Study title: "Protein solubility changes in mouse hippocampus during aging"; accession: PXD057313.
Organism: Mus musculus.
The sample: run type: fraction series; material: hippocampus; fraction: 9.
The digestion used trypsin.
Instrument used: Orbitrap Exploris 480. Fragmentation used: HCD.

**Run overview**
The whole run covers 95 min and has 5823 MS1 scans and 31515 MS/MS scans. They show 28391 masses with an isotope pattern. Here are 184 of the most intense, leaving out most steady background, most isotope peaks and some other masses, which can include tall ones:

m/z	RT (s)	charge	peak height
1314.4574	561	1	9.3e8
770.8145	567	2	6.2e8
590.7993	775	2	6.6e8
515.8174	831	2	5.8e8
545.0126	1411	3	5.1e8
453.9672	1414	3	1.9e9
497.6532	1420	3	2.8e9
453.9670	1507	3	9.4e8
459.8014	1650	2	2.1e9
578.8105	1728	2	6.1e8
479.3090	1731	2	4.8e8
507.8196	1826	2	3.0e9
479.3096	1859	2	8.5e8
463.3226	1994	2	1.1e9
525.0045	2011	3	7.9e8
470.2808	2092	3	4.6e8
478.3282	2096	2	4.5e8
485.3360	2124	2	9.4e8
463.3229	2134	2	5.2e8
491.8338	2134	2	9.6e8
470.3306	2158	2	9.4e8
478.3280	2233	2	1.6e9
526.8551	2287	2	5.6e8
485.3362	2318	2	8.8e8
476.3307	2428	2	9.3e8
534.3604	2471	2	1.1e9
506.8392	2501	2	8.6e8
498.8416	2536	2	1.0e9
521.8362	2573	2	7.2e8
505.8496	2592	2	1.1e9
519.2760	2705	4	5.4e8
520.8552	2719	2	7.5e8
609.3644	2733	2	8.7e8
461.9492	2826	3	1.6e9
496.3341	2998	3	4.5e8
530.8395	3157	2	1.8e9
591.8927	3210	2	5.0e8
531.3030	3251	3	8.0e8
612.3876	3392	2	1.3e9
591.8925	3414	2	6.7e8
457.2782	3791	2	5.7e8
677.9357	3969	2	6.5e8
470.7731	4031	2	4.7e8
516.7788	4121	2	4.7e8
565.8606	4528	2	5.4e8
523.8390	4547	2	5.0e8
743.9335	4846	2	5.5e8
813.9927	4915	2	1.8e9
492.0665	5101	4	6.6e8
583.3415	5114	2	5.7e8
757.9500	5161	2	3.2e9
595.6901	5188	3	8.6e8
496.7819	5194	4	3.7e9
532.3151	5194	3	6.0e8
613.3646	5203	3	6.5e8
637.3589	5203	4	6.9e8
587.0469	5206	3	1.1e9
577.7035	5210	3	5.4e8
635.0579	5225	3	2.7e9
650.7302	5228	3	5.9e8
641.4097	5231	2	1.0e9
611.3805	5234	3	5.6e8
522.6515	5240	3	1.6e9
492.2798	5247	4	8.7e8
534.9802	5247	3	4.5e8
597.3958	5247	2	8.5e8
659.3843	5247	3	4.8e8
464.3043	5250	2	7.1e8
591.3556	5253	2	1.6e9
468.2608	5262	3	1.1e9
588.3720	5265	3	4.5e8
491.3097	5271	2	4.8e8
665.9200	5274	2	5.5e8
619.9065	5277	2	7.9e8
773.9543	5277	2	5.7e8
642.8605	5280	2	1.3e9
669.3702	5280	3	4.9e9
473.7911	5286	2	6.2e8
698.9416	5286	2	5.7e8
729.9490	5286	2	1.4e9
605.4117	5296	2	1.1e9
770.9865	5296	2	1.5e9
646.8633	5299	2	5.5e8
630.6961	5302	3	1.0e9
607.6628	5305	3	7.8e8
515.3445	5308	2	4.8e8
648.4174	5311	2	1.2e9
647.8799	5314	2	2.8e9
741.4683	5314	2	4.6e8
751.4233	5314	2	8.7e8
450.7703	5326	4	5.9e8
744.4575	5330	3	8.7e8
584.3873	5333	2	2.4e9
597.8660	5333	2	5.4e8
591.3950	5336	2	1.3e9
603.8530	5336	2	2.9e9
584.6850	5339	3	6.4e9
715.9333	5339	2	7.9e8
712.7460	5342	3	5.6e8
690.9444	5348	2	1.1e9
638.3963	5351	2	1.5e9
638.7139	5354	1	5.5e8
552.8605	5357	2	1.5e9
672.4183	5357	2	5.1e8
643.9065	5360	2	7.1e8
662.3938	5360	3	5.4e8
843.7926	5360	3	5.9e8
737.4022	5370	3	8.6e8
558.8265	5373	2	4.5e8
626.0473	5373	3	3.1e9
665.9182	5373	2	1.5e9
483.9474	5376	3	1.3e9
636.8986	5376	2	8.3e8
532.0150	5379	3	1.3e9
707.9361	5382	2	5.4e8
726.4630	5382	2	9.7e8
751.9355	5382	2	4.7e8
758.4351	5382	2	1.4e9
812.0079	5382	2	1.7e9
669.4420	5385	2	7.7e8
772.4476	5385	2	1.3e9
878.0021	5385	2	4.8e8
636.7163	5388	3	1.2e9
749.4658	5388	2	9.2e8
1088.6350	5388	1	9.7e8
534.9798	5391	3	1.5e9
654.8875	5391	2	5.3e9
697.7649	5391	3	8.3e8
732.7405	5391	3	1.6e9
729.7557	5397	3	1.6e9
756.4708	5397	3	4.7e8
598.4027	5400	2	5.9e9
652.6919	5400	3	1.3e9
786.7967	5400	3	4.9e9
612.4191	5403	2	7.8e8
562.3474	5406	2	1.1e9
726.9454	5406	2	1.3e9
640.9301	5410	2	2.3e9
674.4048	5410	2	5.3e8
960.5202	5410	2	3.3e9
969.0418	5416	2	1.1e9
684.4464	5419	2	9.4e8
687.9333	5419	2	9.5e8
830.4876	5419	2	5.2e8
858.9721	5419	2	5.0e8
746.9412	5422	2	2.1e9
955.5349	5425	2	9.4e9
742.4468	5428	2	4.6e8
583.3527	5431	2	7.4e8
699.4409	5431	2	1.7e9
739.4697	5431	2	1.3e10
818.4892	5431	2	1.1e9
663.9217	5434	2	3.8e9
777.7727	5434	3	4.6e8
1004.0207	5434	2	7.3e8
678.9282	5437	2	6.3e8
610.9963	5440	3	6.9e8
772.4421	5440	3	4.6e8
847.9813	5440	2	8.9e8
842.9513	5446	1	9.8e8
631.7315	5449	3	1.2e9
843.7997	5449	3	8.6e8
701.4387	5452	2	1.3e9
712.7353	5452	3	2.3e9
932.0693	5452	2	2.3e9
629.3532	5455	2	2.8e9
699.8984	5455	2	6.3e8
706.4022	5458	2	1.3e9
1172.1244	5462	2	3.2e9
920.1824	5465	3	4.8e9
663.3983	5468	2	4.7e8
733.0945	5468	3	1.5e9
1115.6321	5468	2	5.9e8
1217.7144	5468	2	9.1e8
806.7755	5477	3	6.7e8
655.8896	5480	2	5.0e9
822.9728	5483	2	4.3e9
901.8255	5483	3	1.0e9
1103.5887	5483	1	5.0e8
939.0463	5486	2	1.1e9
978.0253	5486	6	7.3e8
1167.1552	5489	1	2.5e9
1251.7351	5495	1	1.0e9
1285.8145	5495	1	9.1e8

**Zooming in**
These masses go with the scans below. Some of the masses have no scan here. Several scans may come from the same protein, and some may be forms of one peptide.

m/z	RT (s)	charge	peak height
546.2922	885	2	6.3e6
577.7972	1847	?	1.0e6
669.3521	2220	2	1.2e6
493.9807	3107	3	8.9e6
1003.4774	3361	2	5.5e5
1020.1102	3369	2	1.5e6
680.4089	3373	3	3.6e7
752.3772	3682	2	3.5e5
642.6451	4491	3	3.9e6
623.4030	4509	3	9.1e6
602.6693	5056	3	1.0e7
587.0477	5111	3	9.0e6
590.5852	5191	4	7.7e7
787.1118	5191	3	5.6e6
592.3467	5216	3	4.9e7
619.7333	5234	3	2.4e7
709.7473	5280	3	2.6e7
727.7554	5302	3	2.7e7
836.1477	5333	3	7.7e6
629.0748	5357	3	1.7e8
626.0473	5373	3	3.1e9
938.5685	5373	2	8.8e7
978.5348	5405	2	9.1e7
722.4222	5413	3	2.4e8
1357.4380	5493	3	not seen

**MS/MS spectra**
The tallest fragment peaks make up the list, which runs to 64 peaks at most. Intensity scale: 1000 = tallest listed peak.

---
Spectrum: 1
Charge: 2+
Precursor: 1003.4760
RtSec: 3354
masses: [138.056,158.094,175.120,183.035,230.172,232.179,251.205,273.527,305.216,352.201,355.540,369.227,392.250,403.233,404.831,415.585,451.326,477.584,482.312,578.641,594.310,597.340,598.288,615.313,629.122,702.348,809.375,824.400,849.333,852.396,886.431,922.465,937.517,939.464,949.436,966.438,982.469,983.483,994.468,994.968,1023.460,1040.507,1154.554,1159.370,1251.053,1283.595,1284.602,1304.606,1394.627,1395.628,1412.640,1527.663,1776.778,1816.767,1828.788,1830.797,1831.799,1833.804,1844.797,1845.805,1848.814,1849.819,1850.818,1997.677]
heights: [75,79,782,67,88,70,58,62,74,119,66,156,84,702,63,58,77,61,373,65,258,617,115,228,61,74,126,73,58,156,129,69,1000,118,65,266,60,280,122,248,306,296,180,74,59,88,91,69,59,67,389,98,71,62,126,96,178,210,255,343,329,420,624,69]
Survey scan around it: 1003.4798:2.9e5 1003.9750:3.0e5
Candidates, best first:
1. [+304.2071]-SSDEENGPPSSPDLDR [0.99]
From: Proline-rich AKT1 substrate 1 (Akt1s1, Q9D1F4)
Fragment matches: 175.120 -> y1, 403.233 -> y3, 1412.640 -> y13, 1023.460 -> b7, 1040.507 -> y10, 983.483 -> y9, 966.438 -> b6, 594.310 -> b3, 994.968 -> precursor-NH3(2+), 615.313 -> y5, 1154.554 -> y11, 852.396 -> b5, 886.431 -> y8, 994.468 -> precursor-H2O(2+), 598.288 -> y5-NH3, 1527.663 -> y14, 1284.602 -> y12 isotope, 1283.595 -> y12, 392.250 -> b1, 158.094 -> y1-NH3, 305.216 -> cleaved tag, 702.348 -> y6, 824.400 -> a5, 1304.606 -> b10, 1395.628 -> y13-H2O isotope, 1394.627 -> y13-H2O

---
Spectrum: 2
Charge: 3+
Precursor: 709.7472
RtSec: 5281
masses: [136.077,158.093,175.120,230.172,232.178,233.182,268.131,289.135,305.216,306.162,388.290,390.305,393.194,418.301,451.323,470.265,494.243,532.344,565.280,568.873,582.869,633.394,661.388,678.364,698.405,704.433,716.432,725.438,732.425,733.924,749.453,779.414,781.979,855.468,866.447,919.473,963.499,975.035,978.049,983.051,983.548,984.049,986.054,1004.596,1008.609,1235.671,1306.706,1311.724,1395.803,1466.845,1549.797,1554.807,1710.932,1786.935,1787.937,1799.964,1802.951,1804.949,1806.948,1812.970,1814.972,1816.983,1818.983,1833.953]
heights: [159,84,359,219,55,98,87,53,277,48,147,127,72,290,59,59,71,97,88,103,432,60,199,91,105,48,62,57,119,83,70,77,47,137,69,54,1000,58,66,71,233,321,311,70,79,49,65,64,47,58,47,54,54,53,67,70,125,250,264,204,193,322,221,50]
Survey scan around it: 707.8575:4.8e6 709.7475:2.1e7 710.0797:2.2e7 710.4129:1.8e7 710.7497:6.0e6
Candidates, best first:
1. [+304.2071]-LNEAK[+304.2071]PSTIATSMR [0.99]
From: Eukaryotic translation initiation factor 6 (Eif6, O55135)
Fragment matches: 963.499 -> y9, 582.869 -> b5(2+), 175.120 -> y1, 418.301 -> b1, 305.216 -> cleaved tag, 661.388 -> b3, 855.468 -> y13(2+), 390.305 -> a1, 732.425 -> b4, 698.405 -> y10(2+), 532.344 -> b2, 678.364 -> y6, 565.280 -> y5, 158.093 -> y1-NH3, 733.924 -> y11(2+), 779.414 -> y7, 393.194 -> y3, 494.243 -> y4, 866.447 -> y8, 716.432 -> b8-H2O(2+), 633.394 -> a3, 470.265 -> internal PSTIA, 1466.845 -> y11, 725.438 -> b8(2+), 289.135 -> y2-NH3, 306.162 -> y2, 704.433 -> a4, 781.979 -> b9(2+), 1395.803 -> y10

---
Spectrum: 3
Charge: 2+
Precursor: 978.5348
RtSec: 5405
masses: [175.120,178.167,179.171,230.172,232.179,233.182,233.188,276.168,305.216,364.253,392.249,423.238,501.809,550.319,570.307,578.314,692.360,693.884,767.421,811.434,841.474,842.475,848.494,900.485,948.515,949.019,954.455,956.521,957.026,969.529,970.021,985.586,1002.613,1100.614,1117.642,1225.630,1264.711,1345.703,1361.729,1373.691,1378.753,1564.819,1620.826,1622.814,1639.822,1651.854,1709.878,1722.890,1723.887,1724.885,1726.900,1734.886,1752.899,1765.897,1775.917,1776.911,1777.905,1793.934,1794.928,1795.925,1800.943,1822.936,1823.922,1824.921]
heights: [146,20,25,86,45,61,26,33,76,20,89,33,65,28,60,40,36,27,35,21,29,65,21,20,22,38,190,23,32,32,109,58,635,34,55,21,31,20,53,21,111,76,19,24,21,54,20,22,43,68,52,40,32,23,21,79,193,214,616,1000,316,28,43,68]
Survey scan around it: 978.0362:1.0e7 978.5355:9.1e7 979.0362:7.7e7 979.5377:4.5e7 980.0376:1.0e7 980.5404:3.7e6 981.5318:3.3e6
Candidates, best first:
1. [+304.2071]-SGENFDK[+304.2071]FFTR [0.99]
From: Protein kinase C gamma type (Prkcg, P63318)
Fragment matches: 1002.613 -> y5, 954.455 -> b6, 175.120 -> y1, 1378.753 -> y8, 970.021 -> precursor-NH3(2+), 392.249 -> b1, 1564.819 -> y10, 305.216 -> cleaved tag, 501.809 -> y5(2+), 842.475 -> internal FDK[+304.2071]F, 570.307 -> y4, 985.586 -> y5-NH3, 1117.642 -> y6, 1361.729 -> y8-NH3, 578.314 -> b3, 692.360 -> b4, 767.421 -> b8(2+), 1100.614 -> y6-NH3, 423.238 -> y3, 276.168 -> y2, 969.529 -> precursor-H2O(2+), 1264.711 -> y7, 550.319 -> a3, 693.884 -> b7(2+), 364.253 -> a1

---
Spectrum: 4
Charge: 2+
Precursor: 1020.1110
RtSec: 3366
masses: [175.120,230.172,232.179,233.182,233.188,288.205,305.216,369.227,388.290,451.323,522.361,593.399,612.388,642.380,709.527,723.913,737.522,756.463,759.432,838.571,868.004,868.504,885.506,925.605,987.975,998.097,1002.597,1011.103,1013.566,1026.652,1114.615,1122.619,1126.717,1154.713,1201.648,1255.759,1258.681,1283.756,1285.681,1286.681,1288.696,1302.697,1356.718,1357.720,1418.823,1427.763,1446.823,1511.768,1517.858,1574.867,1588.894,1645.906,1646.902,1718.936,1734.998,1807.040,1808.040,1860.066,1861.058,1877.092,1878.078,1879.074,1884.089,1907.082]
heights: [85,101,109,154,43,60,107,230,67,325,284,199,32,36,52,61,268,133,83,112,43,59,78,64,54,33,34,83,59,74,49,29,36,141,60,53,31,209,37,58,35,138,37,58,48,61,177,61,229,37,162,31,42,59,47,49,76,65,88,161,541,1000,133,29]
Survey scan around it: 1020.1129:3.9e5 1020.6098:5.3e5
Candidates, best first:
1. [+304.2071]-K[+304.2071]TSTQEYAAK[+304.2071] [0.99]
From: Calcium/calmodulin-dependent protein kinase type II subunit gamma (Camk2g, Q923T9)
Fragment matches: 451.323 -> y1, 522.361 -> y2, 737.522 -> b1, 1517.858 -> b8, 1283.756 -> b6, 593.399 -> y3, 1446.823 -> b7, 1588.894 -> b9, 1154.713 -> b5, 1302.697 -> y9, 756.463 -> y4, 838.571 -> b2, 305.216 -> cleaved tag, 1011.103 -> precursor-H2O(2+), 759.432 -> b8(2+), 885.506 -> y5, 1026.652 -> b4, 925.605 -> b3, 723.913 -> b7(2+), 1201.648 -> y8, 1013.566 -> y6, 1286.681 -> y9-NH3 isotope, 1255.759 -> a6, 709.527 -> a1, 1114.615 -> y7, 1418.823 -> a7, 1285.681 -> y9-NH3, 1126.717 -> a5, 642.380 -> b6(2+)

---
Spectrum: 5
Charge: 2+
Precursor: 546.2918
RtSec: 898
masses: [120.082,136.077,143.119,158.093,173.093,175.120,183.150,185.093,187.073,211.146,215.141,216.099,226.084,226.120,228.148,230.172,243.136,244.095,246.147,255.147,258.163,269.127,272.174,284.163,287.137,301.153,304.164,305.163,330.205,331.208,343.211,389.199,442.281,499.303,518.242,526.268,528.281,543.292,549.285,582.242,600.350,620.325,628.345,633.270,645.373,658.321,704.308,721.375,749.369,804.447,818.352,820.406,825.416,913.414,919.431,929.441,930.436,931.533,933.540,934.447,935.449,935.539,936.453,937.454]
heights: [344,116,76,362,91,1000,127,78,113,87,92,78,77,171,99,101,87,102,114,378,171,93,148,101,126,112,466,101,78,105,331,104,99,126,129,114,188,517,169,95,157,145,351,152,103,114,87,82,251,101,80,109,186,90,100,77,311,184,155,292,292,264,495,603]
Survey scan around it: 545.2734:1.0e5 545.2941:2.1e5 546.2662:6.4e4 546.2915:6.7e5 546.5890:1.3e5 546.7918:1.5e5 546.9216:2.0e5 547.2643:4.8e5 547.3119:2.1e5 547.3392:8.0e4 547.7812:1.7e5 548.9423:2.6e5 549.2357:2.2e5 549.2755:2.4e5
Candidates, best first:
1. [+304.2071]-EDAEAPR [0.99]
From: CXADR-like membrane protein (Clmp, Q8R373)
Fragment matches: 175.120 -> y1, 543.292 -> y5, 255.147 -> y2-NH3, 158.093 -> y1-NH3, 343.211 -> y3, 749.369 -> b4, 549.285 -> b2, 272.174 -> y2, 620.325 -> b3, 658.321 -> y6, 526.268 -> y5-NH3, 820.406 -> b5, 721.375 -> a4

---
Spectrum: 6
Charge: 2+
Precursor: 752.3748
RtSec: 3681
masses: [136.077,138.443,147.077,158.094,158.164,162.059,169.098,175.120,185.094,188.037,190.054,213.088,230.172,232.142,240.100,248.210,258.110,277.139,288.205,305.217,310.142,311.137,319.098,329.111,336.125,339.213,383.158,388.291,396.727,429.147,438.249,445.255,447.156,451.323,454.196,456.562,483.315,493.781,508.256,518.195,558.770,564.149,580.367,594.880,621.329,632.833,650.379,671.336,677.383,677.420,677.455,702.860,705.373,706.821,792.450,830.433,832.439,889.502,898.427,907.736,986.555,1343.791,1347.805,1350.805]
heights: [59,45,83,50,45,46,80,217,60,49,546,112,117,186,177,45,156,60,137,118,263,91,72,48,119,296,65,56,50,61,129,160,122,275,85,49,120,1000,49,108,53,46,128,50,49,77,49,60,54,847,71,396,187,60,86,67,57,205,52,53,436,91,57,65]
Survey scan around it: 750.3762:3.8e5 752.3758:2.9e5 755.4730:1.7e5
Candidates, best first:
1. [+42.0106]-M[+15.9949]EQAPPDPEK[+304.2071] [0.99]
From: Sorting nexin-4 (Snx4, Q91YJ2)
Fragment matches: 493.781 -> y6(2+), 677.420 -> y3, 190.054 -> b1, 986.555 -> y6, 451.323 -> y1, 310.142 -> internal PPD, 889.502 -> y5, 240.100 -> internal EQ-H2O, 445.255 -> y5(2+), 258.110 -> internal EQ, 580.367 -> y2, 447.156 -> b3, 305.217 -> cleaved tag, 213.088 -> internal PD, 518.195 -> b4, 792.450 -> y4, 454.196 -> b4-CH4SO, 169.098 -> internal AP, 319.098 -> b2, 383.158 -> b3-CH4SO, 429.147 -> b3-H2O, 185.094 -> internal PD-CO, 162.059 -> a1

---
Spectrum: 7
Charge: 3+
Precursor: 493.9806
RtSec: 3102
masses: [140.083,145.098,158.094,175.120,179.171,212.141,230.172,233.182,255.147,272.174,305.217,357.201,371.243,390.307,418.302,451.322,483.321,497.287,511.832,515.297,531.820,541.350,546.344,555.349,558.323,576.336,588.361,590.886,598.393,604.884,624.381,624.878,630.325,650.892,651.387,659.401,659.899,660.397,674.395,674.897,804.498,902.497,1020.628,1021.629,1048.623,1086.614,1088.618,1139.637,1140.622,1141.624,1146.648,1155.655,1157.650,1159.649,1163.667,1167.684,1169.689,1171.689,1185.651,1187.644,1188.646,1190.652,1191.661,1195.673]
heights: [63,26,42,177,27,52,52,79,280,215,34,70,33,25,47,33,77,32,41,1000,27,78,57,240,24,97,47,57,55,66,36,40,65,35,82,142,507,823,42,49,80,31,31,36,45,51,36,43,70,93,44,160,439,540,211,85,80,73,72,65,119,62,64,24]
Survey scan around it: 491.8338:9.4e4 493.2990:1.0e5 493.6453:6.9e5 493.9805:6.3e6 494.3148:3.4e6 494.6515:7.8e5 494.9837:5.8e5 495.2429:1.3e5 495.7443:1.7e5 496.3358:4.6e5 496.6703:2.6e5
Candidates, best first:
1. [+304.2071]-LK[+304.2071]DGSVPR [0.99]
From: Regulating synaptic membrane exocytosis protein 2 (Rims2, Q9EQZ7)
Fragment matches: 515.297 -> y5, 255.147 -> y2-NH3, 555.349 -> b5(2+), 272.174 -> y2, 175.120 -> y1, 483.321 -> b3(2+), 604.884 -> b6(2+), 630.325 -> y6, 546.344 -> b5-H2O(2+), 418.302 -> b1, 158.094 -> y1-NH3, 511.832 -> b4(2+), 305.217 -> cleaved tag, 371.243 -> y3, 497.287 -> y5-H2O, 531.820 -> y7(2+), 390.307 -> a1

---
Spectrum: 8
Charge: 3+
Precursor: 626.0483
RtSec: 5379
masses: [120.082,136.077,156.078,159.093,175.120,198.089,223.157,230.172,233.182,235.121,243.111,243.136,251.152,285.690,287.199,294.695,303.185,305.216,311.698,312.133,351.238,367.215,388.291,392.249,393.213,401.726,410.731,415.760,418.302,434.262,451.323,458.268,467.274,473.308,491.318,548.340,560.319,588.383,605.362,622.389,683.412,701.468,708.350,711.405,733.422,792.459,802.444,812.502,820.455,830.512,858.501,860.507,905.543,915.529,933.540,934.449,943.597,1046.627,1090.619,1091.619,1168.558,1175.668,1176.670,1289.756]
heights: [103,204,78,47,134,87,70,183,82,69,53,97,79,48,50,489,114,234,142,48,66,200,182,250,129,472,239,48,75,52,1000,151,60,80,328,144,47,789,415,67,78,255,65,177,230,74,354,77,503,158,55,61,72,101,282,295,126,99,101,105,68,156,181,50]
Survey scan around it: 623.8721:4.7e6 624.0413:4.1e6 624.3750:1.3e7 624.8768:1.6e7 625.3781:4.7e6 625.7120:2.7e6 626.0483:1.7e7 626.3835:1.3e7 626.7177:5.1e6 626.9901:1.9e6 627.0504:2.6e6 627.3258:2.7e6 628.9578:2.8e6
Candidates, best first:
1. [+304.2071]-SVNQSLLELHK[+304.2071] [0.99]
From: Ferritin heavy chain (Fth1, P09528)
Fragment matches: 451.323 -> y1, 588.383 -> y2, 820.455 -> b5, 294.695 -> y2(2+), 605.362 -> b3, 802.444 -> b5-H2O, 491.318 -> b2, 933.540 -> b6, 701.468 -> y3, 392.249 -> b1, 305.216 -> cleaved tag, 733.422 -> b4, 1176.670 -> b8 isotope, 830.512 -> y4, 1175.668 -> b8, 943.597 -> y5, 915.529 -> b6-H2O, 1046.627 -> b7, 243.136 -> internal LE, 473.308 -> b2-H2O, 251.152 -> internal LH, 812.502 -> y4-H2O, 792.459 -> a5, 905.543 -> a6, 223.157 -> internal LH-CO, 351.238 -> y3(2+), 243.111 -> internal NQ, 415.760 -> y4(2+)

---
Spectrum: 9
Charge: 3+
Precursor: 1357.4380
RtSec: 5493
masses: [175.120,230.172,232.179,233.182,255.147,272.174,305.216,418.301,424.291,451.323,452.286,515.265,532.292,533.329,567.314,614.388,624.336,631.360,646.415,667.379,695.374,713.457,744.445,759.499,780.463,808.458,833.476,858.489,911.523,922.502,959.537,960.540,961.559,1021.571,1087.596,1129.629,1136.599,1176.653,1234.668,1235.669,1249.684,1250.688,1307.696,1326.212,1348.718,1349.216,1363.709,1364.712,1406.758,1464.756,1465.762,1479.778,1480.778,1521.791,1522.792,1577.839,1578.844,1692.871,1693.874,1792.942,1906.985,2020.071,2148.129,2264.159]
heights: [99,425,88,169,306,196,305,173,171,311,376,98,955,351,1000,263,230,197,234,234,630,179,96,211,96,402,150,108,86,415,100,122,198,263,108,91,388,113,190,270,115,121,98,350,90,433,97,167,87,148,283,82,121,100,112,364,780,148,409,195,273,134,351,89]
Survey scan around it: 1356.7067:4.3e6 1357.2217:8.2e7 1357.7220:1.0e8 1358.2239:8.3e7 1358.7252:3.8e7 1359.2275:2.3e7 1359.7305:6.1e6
Candidates, best first:
1. [+304.2071]-ELASQPDVDGFLVGGASLK[+304.2071]PEFVDIINAK[+304.2071]Q [0.60]
2. [+304.2071]-IQANVENQM[+15.9949]LIIASDSQK[+304.2071]HQGRVSFLSK[+304.2071] [0.05]
3. another sequence or form [0.35]
From: Triosephosphate isomerase (Tpi1, P17751), if the peptide is right
Fragment matches for the first candidate: 305.216 -> cleaved tag, 833.476 -> b5
Looks chimeric with: [+304.2071]-FDGALNVDLTEFQTNLVPYPR (2+), giving 175.120 -> y1, 272.174 -> y2, 532.292 -> y4, 567.314 -> b2, 624.336 -> b3, 631.360 -> y5, 744.445 -> y6, 858.489 -> y7, 959.537 -> y8, 1087.596 -> y9, 1363.709 -> y11, 1464.756 -> y12, 1577.839 -> y13

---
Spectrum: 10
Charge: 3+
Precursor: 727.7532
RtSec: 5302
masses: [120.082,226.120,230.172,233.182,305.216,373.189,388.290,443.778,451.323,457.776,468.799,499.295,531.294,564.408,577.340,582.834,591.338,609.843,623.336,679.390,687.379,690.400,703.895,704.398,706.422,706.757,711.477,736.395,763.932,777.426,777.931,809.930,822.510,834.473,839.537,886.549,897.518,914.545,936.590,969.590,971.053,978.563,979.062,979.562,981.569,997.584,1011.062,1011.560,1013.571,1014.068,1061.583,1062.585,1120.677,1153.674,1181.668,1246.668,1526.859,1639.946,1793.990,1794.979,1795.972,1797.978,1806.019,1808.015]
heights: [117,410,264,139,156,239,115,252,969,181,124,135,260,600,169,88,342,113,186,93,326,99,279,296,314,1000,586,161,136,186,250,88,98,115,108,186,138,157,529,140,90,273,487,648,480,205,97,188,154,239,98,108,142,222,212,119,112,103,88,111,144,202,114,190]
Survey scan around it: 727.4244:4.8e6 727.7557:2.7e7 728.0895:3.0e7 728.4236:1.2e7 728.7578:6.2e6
Candidates, best first:
1. [+304.2071]-NREPLM[+15.9949]PSPQFIK[+304.2071] [0.99]
From: Mitochondrial import receptor subunit TOM70 (Tomm70, Q9CZW5)
Fragment matches: 451.323 -> y1, 564.408 -> y2, 711.477 -> y3, 936.590 -> y5, 687.379 -> b3-NH3, 706.422 -> precursor-CH4SO(3+), 531.294 -> b6(2+), 373.189 -> internal PQF, 1181.668 -> b8-CH4SO, 997.584 -> b6-CH4SO, 886.549 -> a5, 623.336 -> b8(2+), 457.776 -> b5(2+), 914.545 -> b5, 305.216 -> cleaved tag, 1120.677 -> y7, 897.518 -> b5-NH3, 468.799 -> y5(2+), 120.082 -> imm(F), 839.537 -> y4, 1062.585 -> b6 isotope, 1061.583 -> b6, 822.510 -> y4-NH3

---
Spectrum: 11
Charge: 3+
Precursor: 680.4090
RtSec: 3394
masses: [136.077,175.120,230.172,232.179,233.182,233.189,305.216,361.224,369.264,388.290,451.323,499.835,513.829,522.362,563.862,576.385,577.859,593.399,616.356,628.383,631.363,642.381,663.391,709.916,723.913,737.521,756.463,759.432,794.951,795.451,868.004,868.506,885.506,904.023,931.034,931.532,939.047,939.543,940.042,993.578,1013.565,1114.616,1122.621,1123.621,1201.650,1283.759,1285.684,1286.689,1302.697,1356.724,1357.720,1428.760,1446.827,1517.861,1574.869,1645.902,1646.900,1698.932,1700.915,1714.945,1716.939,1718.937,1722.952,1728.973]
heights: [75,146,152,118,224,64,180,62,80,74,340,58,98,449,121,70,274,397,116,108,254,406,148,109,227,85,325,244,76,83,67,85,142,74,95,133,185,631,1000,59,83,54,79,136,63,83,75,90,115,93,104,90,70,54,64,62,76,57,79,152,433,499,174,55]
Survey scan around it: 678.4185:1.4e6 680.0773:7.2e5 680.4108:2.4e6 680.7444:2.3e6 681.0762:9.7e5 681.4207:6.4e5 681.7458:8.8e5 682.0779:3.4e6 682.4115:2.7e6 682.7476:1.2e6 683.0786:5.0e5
Same neutral mass as scan 4, at another charge and at about the same time. Recurring here: scan 4's y2, y3, y4, y5, y6, y7, y8 and y9.
Candidates, best first:
1. [+304.2071]-K[+304.2071]TSTQEYAAK[+304.2071] [0.99]
From: Calcium/calmodulin-dependent protein kinase type II subunit gamma (Camk2g, Q923T9)
Fragment matches: 522.362 -> y2, 642.381 -> b6(2+), 593.399 -> y3, 451.323 -> y1, 756.463 -> y4, 577.859 -> b5(2+), 759.432 -> b8(2+), 723.913 -> b7(2+), 305.216 -> cleaved tag, 885.506 -> y5, 1302.697 -> y9, 513.829 -> b4(2+), 737.521 -> b1, 795.451 -> b9(2+) isotope, 1283.759 -> b6, 1013.565 -> y6, 369.264 -> b1(2+), 794.951 -> b9(2+), 136.077 -> imm(Y), 1446.827 -> b7, 1201.650 -> y8, 1517.861 -> b8, 1114.616 -> y7

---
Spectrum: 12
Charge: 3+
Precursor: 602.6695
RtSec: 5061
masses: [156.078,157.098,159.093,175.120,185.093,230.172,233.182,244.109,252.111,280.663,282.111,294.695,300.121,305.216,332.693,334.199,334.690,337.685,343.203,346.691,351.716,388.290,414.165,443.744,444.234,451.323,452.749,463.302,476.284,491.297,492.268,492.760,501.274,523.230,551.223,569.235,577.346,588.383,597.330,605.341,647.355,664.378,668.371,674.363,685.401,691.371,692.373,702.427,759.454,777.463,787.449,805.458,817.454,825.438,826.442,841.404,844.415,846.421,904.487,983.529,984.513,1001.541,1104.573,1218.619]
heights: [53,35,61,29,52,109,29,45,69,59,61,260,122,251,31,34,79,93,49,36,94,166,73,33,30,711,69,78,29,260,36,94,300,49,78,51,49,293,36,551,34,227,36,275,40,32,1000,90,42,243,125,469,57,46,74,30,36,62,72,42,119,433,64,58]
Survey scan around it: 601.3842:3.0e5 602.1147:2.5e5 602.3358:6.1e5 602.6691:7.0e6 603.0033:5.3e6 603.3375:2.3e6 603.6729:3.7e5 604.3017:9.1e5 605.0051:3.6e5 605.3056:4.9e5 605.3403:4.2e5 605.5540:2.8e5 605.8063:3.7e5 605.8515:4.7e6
Candidates, best first:
1. [+304.2071]-WNSLPSDNHK[+304.2071] [0.99]
From: Mitochondrial import receptor subunit TOM34 (Tomm34, Q9CYG7)
Fragment matches: 692.373 -> b3, 451.323 -> y1, 605.341 -> b2, 805.458 -> b4, 1001.541 -> y6, 501.274 -> y6(2+), 588.383 -> y2, 674.363 -> b3-H2O, 491.297 -> b1, 294.695 -> y2(2+), 305.216 -> cleaved tag, 777.463 -> a4, 664.378 -> a3, 787.449 -> b4-H2O, 300.121 -> internal PSD, 984.513 -> y6-NH3, 351.716 -> y3(2+), 492.760 -> y6-NH3(2+), 702.427 -> y3, 551.223 -> internal PSDNH, 463.302 -> a1, 414.165 -> internal PSDN, 904.487 -> y5, 252.111 -> internal NH, 452.749 -> y5(2+), 1104.573 -> b7, 282.111 -> internal PSD-H2O, 159.093 -> imm(W), 1218.619 -> b8, 817.454 -> y4, 185.093 -> internal PS, 577.346 -> a2, 343.203 -> y3-NH3(2+), 983.529 -> y6-H2O, 685.401 -> y3-NH3, 492.268 -> y6-H2O(2+), 157.098 -> internal PS-CO, 443.744 -> y5-H2O(2+), 444.234 -> y5-NH3(2+)

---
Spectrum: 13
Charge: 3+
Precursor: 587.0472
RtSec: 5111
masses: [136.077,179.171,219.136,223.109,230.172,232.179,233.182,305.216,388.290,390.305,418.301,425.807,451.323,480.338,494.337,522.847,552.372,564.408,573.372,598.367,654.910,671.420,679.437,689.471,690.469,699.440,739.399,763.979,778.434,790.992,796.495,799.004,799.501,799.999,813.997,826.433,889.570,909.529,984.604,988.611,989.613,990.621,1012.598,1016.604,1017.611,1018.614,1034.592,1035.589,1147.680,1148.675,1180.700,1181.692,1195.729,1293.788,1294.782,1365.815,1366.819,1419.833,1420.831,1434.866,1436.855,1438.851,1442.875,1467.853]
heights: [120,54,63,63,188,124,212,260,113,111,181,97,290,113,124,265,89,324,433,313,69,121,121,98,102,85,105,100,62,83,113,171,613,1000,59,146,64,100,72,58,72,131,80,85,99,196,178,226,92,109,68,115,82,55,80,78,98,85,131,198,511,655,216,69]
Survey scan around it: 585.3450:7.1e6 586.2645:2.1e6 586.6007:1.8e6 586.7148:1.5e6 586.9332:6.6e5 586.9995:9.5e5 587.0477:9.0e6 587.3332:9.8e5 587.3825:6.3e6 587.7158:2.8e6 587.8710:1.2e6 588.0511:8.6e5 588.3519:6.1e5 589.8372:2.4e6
Candidates, best first:
1. [+304.2071]-IK[+304.2071]TEDIK[+304.2071] [0.98]
From: DNA topoisomerase 1 (Top1, Q04750)
Fragment matches: 564.408 -> y2, 598.367 -> b5(2+), 451.323 -> y1, 305.216 -> cleaved tag, 418.301 -> b1, 671.420 -> y6(2+), 679.437 -> y3, 390.305 -> a1, 909.529 -> y5, 425.807 -> b2(2+), 1195.729 -> b5, 654.910 -> b6(2+)

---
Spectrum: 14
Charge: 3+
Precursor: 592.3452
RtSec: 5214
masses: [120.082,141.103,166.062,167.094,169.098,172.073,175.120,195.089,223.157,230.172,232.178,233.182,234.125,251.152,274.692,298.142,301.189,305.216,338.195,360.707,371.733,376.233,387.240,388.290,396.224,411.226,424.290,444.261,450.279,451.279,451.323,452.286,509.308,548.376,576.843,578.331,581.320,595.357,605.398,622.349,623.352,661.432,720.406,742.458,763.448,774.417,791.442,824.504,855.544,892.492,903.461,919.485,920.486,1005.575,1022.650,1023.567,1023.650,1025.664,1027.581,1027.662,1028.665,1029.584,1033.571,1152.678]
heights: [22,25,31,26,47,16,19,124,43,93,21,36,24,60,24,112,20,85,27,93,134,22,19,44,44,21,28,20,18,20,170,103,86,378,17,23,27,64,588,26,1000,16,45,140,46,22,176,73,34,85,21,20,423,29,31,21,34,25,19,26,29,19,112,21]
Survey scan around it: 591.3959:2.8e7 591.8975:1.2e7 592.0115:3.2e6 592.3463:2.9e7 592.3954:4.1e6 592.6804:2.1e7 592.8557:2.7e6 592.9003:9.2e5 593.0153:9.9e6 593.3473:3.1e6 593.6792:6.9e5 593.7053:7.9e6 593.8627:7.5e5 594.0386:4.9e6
Candidates, best first:
1. [+304.2071]-FGNPAELHGPK[+304.2071] [0.99]
From: RalBP1-associated Eps domain-containing protein 2 (Reps2, Q80XA6)
Fragment matches: 623.352 -> b3, 605.398 -> y3, 920.486 -> b6, 548.376 -> y2, 791.442 -> b5, 451.323 -> y1, 742.458 -> y4, 371.733 -> y4(2+), 195.089 -> internal HG, 1033.571 -> b7, 298.142 -> internal PAE, 452.286 -> b1, 509.308 -> b2, 892.492 -> a6, 305.216 -> cleaved tag, 595.357 -> a3, 251.152 -> internal LH, 169.098 -> internal PA, 763.448 -> a5, 720.406 -> b4, 223.157 -> internal LH-CO, 855.544 -> y5, 1005.575 -> a7, 424.290 -> a1, 167.094 -> internal HG-CO, 141.103 -> internal PA-CO, 274.692 -> y2(2+), 120.082 -> imm(F), 774.417 -> b5-NH3, 411.226 -> internal PAEL, 903.461 -> b6-NH3, 1152.678 -> y8, 576.843 -> y8(2+), 172.073 -> internal GN

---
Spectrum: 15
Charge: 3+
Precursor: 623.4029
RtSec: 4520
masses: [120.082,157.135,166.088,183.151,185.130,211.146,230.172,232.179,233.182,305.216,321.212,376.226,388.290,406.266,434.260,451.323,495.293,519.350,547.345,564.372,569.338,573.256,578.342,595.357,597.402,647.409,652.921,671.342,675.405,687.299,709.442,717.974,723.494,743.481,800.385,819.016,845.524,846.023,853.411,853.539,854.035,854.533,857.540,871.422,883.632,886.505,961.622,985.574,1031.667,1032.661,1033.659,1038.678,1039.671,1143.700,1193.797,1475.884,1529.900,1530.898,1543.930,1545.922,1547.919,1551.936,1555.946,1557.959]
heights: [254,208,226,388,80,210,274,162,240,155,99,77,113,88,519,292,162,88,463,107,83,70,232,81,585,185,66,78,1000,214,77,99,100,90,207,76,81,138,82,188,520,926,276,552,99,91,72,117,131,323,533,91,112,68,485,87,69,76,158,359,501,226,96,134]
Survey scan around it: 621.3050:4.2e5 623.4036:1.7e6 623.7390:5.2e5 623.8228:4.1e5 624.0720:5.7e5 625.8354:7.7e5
Candidates, best first:
1. [+304.2071]-ELQPGGVK[+304.2071]K[+304.2071] [0.99]
From: 480-kDa ankyrinG (Ank3, W6PPR4)
Fragment matches: 675.405 -> b3, 597.402 -> y6(2+), 434.260 -> b1, 1193.797 -> y6, 547.345 -> b2, 451.323 -> y1, 647.409 -> a3, 305.216 -> cleaved tag, 985.574 -> b7, 717.974 -> y8(2+), 883.632 -> y2, 886.505 -> b6, 743.481 -> internal PGGVK[+304.2071], 406.266 -> a1, 519.350 -> a2, 709.442 -> b8(2+), 652.921 -> y7-NH3(2+)

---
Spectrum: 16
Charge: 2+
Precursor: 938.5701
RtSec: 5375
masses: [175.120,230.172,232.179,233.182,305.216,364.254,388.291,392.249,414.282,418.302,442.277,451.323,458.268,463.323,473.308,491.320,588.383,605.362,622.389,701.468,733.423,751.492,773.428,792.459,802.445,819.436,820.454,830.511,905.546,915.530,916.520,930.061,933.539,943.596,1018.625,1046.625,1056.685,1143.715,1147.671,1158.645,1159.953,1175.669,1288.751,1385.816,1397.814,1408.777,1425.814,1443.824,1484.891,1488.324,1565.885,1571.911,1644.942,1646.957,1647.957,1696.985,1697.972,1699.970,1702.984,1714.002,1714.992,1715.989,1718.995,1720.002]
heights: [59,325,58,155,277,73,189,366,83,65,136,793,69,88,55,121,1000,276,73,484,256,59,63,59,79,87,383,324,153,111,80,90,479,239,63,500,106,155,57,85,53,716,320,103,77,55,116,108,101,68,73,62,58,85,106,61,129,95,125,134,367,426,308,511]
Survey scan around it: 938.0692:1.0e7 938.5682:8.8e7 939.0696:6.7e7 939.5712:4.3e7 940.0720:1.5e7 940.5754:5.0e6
The same neutral mass as scan 8, in a different charge state and at about the same time. Shared peaks include that scan's b6, b7, b8, y1, y2, y3, y4 and y5.
Candidates, best first:
1. [+304.2071]-SVNQSLLELHK[+304.2071] [0.99]
From: Ferritin heavy chain (Fth1, P09528)
Fragment matches: 588.383 -> y2, 451.323 -> y1, 1175.669 -> b8, 1046.625 -> b7, 701.468 -> y3, 933.539 -> b6, 820.454 -> b5, 392.249 -> b1, 830.511 -> y4, 1288.751 -> b9, 305.216 -> cleaved tag, 605.362 -> b3, 733.423 -> b4, 943.596 -> y5, 1143.715 -> y7, 905.546 -> a6, 491.320 -> b2, 1425.814 -> b10, 915.530 -> b6-H2O, 1056.685 -> y6, 1385.816 -> y9, 1484.891 -> y10, 930.061 -> precursor-NH3(2+), 463.323 -> a2, 1158.645 -> b8-NH3, 916.520 -> b6-NH3, 802.445 -> b5-H2O, 1397.814 -> a10, 364.254 -> a1, 1018.625 -> a7, 792.459 -> a5, 1147.671 -> a8, 473.308 -> b2-H2O, 1408.777 -> b10-NH3

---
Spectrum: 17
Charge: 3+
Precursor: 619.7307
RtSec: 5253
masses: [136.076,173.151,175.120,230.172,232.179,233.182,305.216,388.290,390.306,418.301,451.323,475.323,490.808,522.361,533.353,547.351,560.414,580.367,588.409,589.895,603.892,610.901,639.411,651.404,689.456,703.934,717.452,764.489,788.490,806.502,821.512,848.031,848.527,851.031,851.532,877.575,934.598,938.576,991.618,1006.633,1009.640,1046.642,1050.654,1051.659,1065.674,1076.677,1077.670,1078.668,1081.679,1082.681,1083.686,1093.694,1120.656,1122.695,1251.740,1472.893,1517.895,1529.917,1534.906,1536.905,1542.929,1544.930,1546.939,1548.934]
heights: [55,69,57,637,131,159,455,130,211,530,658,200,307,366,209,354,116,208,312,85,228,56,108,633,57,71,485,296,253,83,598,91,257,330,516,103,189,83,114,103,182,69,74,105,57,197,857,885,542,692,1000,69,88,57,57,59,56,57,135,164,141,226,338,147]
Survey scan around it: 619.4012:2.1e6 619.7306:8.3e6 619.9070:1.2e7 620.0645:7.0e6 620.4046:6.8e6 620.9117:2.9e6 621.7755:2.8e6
Candidates, best first:
1. [+304.2071]-K[+304.2071]ENLLAEK[+304.2071] [0.99]
From: Dolichyl-diphosphooligosaccharide--protein glycosyltransferase subunit TUSC3 (Tusc3, Q8BTV1)
Fragment matches: 451.323 -> y1, 651.404 -> y3, 305.216 -> cleaved tag, 547.351 -> b4(2+), 490.808 -> b3(2+), 764.489 -> y4, 603.892 -> b5(2+), 580.367 -> y2, 1076.677 -> b4-NH3, 991.618 -> y6, 639.411 -> b6(2+), 877.575 -> y5, 1120.656 -> y7, 703.934 -> b7(2+), 1093.694 -> b4

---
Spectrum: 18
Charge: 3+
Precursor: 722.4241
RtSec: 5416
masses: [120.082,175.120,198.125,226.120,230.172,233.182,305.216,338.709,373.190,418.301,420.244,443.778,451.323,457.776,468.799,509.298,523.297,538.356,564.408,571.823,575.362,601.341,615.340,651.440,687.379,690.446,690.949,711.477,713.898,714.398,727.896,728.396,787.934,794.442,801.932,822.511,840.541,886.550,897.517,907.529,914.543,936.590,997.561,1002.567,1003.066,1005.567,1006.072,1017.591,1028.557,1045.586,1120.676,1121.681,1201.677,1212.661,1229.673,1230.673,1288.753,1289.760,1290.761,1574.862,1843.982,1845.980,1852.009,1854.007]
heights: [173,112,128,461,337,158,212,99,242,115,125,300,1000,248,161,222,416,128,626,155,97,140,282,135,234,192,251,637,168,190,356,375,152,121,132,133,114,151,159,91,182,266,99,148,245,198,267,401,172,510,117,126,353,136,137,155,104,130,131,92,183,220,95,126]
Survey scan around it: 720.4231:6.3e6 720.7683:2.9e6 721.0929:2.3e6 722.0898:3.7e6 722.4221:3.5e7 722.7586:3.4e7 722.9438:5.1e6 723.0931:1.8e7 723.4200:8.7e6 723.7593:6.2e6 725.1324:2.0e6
Compared with scan 10, this peptide measures about 15.99 Da lighter. Shared peaks include that scan's b5, b5(2+), y1, y2, y3, y5, y5(2+) and y7. Shifted by that mass, divided by the ion's charge: scan 10's b6 to 1045.586, b6(2+) to 523.297, b8(2+) to 615.340.
Candidates, best first:
1. [+304.2071]-NREPLMPSPQFIK[+304.2071] [0.99]
From: Mitochondrial import receptor subunit TOM70 (Tomm70, Q9CZW5)
Fragment matches: 451.323 -> y1, 711.477 -> y3, 564.408 -> y2, 1045.586 -> b6, 226.120 -> internal PQ, 523.297 -> b6(2+), 1017.591 -> a6, 728.396 -> b10(2+) isotope, 727.896 -> b10(2+), 1201.677 -> a8, 615.340 -> b8(2+), 936.590 -> y5, 457.776 -> b5(2+), 373.190 -> internal PQF, 687.379 -> b3-NH3, 305.216 -> cleaved tag, 914.543 -> b5, 120.082 -> imm(F), 1028.557 -> b6-NH3, 468.799 -> y5(2+), 897.517 -> b5-NH3, 571.823 -> b7(2+), 1230.673 -> b8 isotope, 886.550 -> a5, 1229.673 -> b8, 822.511 -> y4-NH3, 198.125 -> internal PQ-CO, 1121.681 -> y7 isotope, 1120.676 -> y7, 575.362 -> b2

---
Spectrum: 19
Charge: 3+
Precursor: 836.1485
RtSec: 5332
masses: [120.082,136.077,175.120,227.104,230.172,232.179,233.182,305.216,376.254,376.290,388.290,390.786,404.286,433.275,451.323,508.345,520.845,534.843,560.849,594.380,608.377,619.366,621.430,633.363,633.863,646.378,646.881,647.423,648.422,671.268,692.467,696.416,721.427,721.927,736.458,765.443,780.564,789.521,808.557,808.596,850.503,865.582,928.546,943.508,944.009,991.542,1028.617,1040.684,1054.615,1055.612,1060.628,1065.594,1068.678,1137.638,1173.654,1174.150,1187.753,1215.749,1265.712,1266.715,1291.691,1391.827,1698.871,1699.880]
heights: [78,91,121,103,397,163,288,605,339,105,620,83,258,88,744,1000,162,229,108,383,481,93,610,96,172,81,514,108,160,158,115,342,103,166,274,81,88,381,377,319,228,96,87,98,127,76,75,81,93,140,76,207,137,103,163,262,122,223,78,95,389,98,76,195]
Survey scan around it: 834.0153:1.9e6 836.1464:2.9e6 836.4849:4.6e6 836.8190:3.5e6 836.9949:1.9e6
Candidates, best first:
1. [+304.2071]-AK[+304.2071]PYFPESQNDIGK[+304.2071] [0.99]
From: 480-kDa ankyrinG (Ank3, W6PPR4)
Fragment matches: 508.345 -> y2, 451.323 -> y1, 621.430 -> y3, 305.216 -> cleaved tag, 608.377 -> b5(2+), 1291.691 -> y9, 808.557 -> b2, 376.254 -> b1, 736.458 -> y4, 534.843 -> b4(2+), 850.503 -> y5, 1215.749 -> b5, 1065.594 -> y7, 721.927 -> b7(2+) isotope, 671.268 -> internal PESQND, 1068.678 -> b4, 944.009 -> b11(2+) isotope, 1187.753 -> a5, 227.104 -> internal PE, 721.427 -> b7(2+), 943.508 -> b11(2+), 136.077 -> imm(Y), 780.564 -> a2, 1040.684 -> a4, 120.082 -> imm(F), 991.542 -> b12-NH3(2+), 1698.871 -> y12

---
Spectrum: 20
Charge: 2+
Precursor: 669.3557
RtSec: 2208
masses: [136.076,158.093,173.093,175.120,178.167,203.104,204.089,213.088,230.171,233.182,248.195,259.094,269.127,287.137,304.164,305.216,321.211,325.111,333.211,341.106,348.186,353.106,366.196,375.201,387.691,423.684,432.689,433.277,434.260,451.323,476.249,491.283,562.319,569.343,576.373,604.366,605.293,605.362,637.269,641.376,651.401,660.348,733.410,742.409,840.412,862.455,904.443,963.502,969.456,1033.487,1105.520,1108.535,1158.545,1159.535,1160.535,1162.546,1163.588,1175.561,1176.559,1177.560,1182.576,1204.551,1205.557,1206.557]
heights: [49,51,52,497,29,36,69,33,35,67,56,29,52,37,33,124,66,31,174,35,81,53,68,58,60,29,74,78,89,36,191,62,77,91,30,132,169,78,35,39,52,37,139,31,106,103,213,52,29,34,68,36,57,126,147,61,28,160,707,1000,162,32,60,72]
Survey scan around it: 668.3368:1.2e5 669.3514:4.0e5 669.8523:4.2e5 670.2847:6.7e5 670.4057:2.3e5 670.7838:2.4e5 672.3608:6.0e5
Candidates, best first:
1. [+304.2071]-EGIEETAER [0.90]
From: S1 RNA-binding domain-containing protein 1 (Srbd1, Q497V5)
Fragment matches: 175.120 -> y1, 904.443 -> y8, 476.249 -> y4, 605.293 -> y5, 733.410 -> b4, 604.366 -> b3, 305.216 -> cleaved tag, 862.455 -> b5, 434.260 -> b1, 491.283 -> b2, 375.201 -> y3, 963.502 -> b6, 158.093 -> y1-NH3, 660.348 -> precursor-H2O(2+), 287.137 -> y2-NH3, 304.164 -> y2, 576.373 -> a3, 1163.588 -> b8

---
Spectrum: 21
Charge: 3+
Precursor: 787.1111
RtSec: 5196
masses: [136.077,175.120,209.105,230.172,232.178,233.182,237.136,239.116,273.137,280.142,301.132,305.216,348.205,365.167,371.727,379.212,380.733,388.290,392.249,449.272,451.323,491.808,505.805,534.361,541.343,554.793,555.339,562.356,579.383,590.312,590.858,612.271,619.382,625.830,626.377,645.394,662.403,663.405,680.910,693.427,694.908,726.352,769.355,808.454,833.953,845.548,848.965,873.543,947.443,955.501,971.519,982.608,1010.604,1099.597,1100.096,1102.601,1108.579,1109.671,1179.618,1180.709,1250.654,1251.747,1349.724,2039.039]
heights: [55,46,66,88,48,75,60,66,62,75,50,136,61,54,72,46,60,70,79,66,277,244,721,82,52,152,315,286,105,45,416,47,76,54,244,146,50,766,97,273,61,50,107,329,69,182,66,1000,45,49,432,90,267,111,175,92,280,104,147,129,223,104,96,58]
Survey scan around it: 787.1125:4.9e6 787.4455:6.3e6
Candidates, best first:
1. [+304.2071]-SGLTPLHVAAHYDNQK[+304.2071] [0.99]
From: 480-kDa ankyrinG (Ank3, W6PPR4)
Fragment matches: 873.543 -> b6, 663.405 -> b4, 505.805 -> b7(2+), 971.519 -> y5, 590.858 -> b9(2+), 808.454 -> y4, 555.339 -> b8(2+), 562.356 -> b3, 1108.579 -> y6, 451.323 -> y1, 693.427 -> y3, 1010.604 -> b7, 626.377 -> b10(2+), 1250.654 -> y8, 845.548 -> a6, 554.793 -> y6(2+), 1179.618 -> y7, 645.394 -> b4-H2O, 305.216 -> cleaved tag, 1180.709 -> b9, 579.383 -> y2, 1109.671 -> b8, 1251.747 -> b10, 1349.724 -> y9, 982.608 -> a7, 534.361 -> a3, 392.249 -> b1, 280.142 -> internal AAH, 833.953 -> b13(2+), 449.272 -> b2, 848.965 -> y12(2+), 209.105 -> internal AH, 273.137 -> internal HY-CO, 348.205 -> internal PLH, 694.908 -> b11(2+), 237.136 -> internal HV, 136.077 -> imm(Y), 625.830 -> y8(2+), 301.132 -> internal HY, 379.212 -> internal HVAA, 590.312 -> y7(2+)

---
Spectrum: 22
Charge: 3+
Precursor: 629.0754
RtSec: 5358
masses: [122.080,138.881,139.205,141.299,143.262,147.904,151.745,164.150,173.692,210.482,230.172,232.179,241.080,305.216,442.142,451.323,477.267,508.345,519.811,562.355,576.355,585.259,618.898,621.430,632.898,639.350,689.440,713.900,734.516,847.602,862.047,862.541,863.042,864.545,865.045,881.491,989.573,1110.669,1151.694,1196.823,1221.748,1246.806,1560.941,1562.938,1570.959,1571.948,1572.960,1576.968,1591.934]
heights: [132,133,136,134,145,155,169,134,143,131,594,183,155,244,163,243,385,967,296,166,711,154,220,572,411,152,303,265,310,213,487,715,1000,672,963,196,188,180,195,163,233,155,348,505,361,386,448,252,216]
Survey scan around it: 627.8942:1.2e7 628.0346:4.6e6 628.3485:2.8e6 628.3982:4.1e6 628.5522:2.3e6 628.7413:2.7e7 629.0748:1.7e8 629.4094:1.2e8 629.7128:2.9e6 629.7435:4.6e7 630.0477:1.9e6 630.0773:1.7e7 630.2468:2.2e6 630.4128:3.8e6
Candidates, best first:
1. [+304.2071]-GDK[+304.2071]ELLIGK[+304.2071] [0.99]
From: Fibrinogen alpha chain (Fga, E9PV24)
Fragment matches: 508.345 -> y2, 576.355 -> b5(2+), 621.430 -> y3, 632.898 -> b6(2+), 477.267 -> b2, 734.516 -> y4, 689.440 -> b7(2+), 519.811 -> b4(2+), 305.216 -> cleaved tag, 451.323 -> y1, 847.602 -> y5, 1151.694 -> b5

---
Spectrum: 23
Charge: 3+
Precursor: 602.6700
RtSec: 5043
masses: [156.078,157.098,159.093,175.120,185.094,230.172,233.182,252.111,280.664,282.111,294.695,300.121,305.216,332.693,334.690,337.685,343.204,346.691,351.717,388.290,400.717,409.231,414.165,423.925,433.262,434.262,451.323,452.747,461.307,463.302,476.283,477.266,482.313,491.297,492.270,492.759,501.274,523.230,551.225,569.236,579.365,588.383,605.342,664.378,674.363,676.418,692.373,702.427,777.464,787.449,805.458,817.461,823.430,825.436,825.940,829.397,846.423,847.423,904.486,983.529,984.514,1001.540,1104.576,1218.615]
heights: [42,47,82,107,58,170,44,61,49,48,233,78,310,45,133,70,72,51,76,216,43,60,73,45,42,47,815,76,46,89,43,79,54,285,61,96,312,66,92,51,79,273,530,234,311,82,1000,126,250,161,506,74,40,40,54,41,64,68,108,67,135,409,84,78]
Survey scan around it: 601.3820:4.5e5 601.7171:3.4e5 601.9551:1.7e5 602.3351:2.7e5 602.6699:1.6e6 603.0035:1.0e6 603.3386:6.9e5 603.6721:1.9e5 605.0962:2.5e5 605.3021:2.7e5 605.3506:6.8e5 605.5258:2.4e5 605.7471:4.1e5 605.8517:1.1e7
Same precursor as scan 12 and at about the same time. Shared peaks include that scan's y2(2+), y3, y3(2+), y4, y5, y5(2+), y6 and y6(2+).
Candidates, best first:
1. [+304.2071]-WNSLPSDNHK[+304.2071] [0.99]
From: Mitochondrial import receptor subunit TOM34 (Tomm34, Q9CYG7)
Fragment matches: 692.373 -> b3, 451.323 -> y1, 605.342 -> b2, 805.458 -> b4, 1001.540 -> y6, 501.274 -> y6(2+), 674.363 -> b3-H2O, 305.216 -> cleaved tag, 491.297 -> b1, 588.383 -> y2, 777.464 -> a4, 664.378 -> a3, 294.695 -> y2(2+), 787.449 -> b4-H2O, 984.514 -> y6-NH3, 702.427 -> y3, 904.486 -> y5, 492.759 -> y6-NH3(2+), 551.225 -> internal PSDNH, 463.302 -> a1, 1104.576 -> b7, 159.093 -> imm(W), 300.121 -> internal PSD, 1218.615 -> b8, 351.717 -> y3(2+), 452.747 -> y5(2+), 817.461 -> y4, 414.165 -> internal PSDN, 343.204 -> y3-NH3(2+), 983.529 -> y6-H2O, 252.111 -> internal NH, 492.270 -> y6-H2O(2+), 409.231 -> y4(2+), 185.094 -> internal PS, 282.111 -> internal PSD-H2O, 157.098 -> internal PS-CO, 400.717 -> y4-NH3(2+)

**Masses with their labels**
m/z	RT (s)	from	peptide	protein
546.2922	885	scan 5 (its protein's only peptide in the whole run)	[+304.2071]-EDAEAPR	Clmp (rests on one peptide)
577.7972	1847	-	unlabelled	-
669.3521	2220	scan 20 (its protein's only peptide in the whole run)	[+304.2071]-EGIEETAER	Srbd1 (rests on one peptide)
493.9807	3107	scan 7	[+304.2071]-LK[+304.2071]DGSVPR	Rims2
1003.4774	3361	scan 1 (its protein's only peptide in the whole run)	[+304.2071]-SSDEENGPPSSPDLDR	Akt1s1 (rests on one peptide)
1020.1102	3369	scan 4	[+304.2071]-K[+304.2071]TSTQEYAAK[+304.2071]	Camk2g
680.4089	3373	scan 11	[+304.2071]-K[+304.2071]TSTQEYAAK[+304.2071]	Camk2g
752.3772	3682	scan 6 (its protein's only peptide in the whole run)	[+42.0106]-M[+15.9949]EQAPPDPEK[+304.2071]	Snx4 (rests on one peptide)
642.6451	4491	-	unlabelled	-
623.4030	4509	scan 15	[+304.2071]-ELQPGGVK[+304.2071]K[+304.2071]	Ank3
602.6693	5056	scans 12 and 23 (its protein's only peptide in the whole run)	[+304.2071]-WNSLPSDNHK[+304.2071]	Tomm34 (rests on one peptide)
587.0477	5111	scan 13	[+304.2071]-IK[+304.2071]TEDIK[+304.2071]	Top1
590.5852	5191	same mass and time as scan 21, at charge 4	[+304.2071]-SGLTPLHVAAHYDNQK[+304.2071]	Ank3
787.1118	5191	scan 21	[+304.2071]-SGLTPLHVAAHYDNQK[+304.2071]	Ank3
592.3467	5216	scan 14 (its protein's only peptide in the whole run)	[+304.2071]-FGNPAELHGPK[+304.2071]	Reps2 (rests on one peptide)
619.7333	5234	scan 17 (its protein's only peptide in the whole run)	[+304.2071]-K[+304.2071]ENLLAEK[+304.2071]	Tusc3 (rests on one peptide)
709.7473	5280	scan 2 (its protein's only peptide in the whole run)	[+304.2071]-LNEAK[+304.2071]PSTIATSMR	Eif6 (rests on one peptide)
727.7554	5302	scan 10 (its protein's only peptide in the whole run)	[+304.2071]-NREPLM[+15.9949]PSPQFIK[+304.2071]	Tomm70 (rests on one peptide)
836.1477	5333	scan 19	[+304.2071]-AK[+304.2071]PYFPESQNDIGK[+304.2071]	Ank3
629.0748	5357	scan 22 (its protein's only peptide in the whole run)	[+304.2071]-GDK[+304.2071]ELLIGK[+304.2071]	Fga (rests on one peptide)
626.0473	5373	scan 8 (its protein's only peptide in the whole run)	[+304.2071]-SVNQSLLELHK[+304.2071]	Fth1 (rests on one peptide)
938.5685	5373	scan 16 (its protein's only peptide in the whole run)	[+304.2071]-SVNQSLLELHK[+304.2071]	Fth1 (rests on one peptide)
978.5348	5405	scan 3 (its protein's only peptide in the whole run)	[+304.2071]-SGENFDK[+304.2071]FFTR	Prkcg (rests on one peptide)
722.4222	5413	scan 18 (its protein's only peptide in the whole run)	[+304.2071]-NREPLMPSPQFIK[+304.2071]	Tomm70 (rests on one peptide)
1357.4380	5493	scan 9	[+304.2071]-ELASQPDVDGFLVGGASLK[+304.2071]PEFVDIINAK[+304.2071]Q (uncertain)	Tpi1, if the peptide is right

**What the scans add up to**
- Scans 15, 19 and 21: 3 peptides of 480-kDa ankyrinG (Ank3, W6PPR4). These scans cover residues 597-612, 3088-3096 and 4219-4232 of its 4332 residues.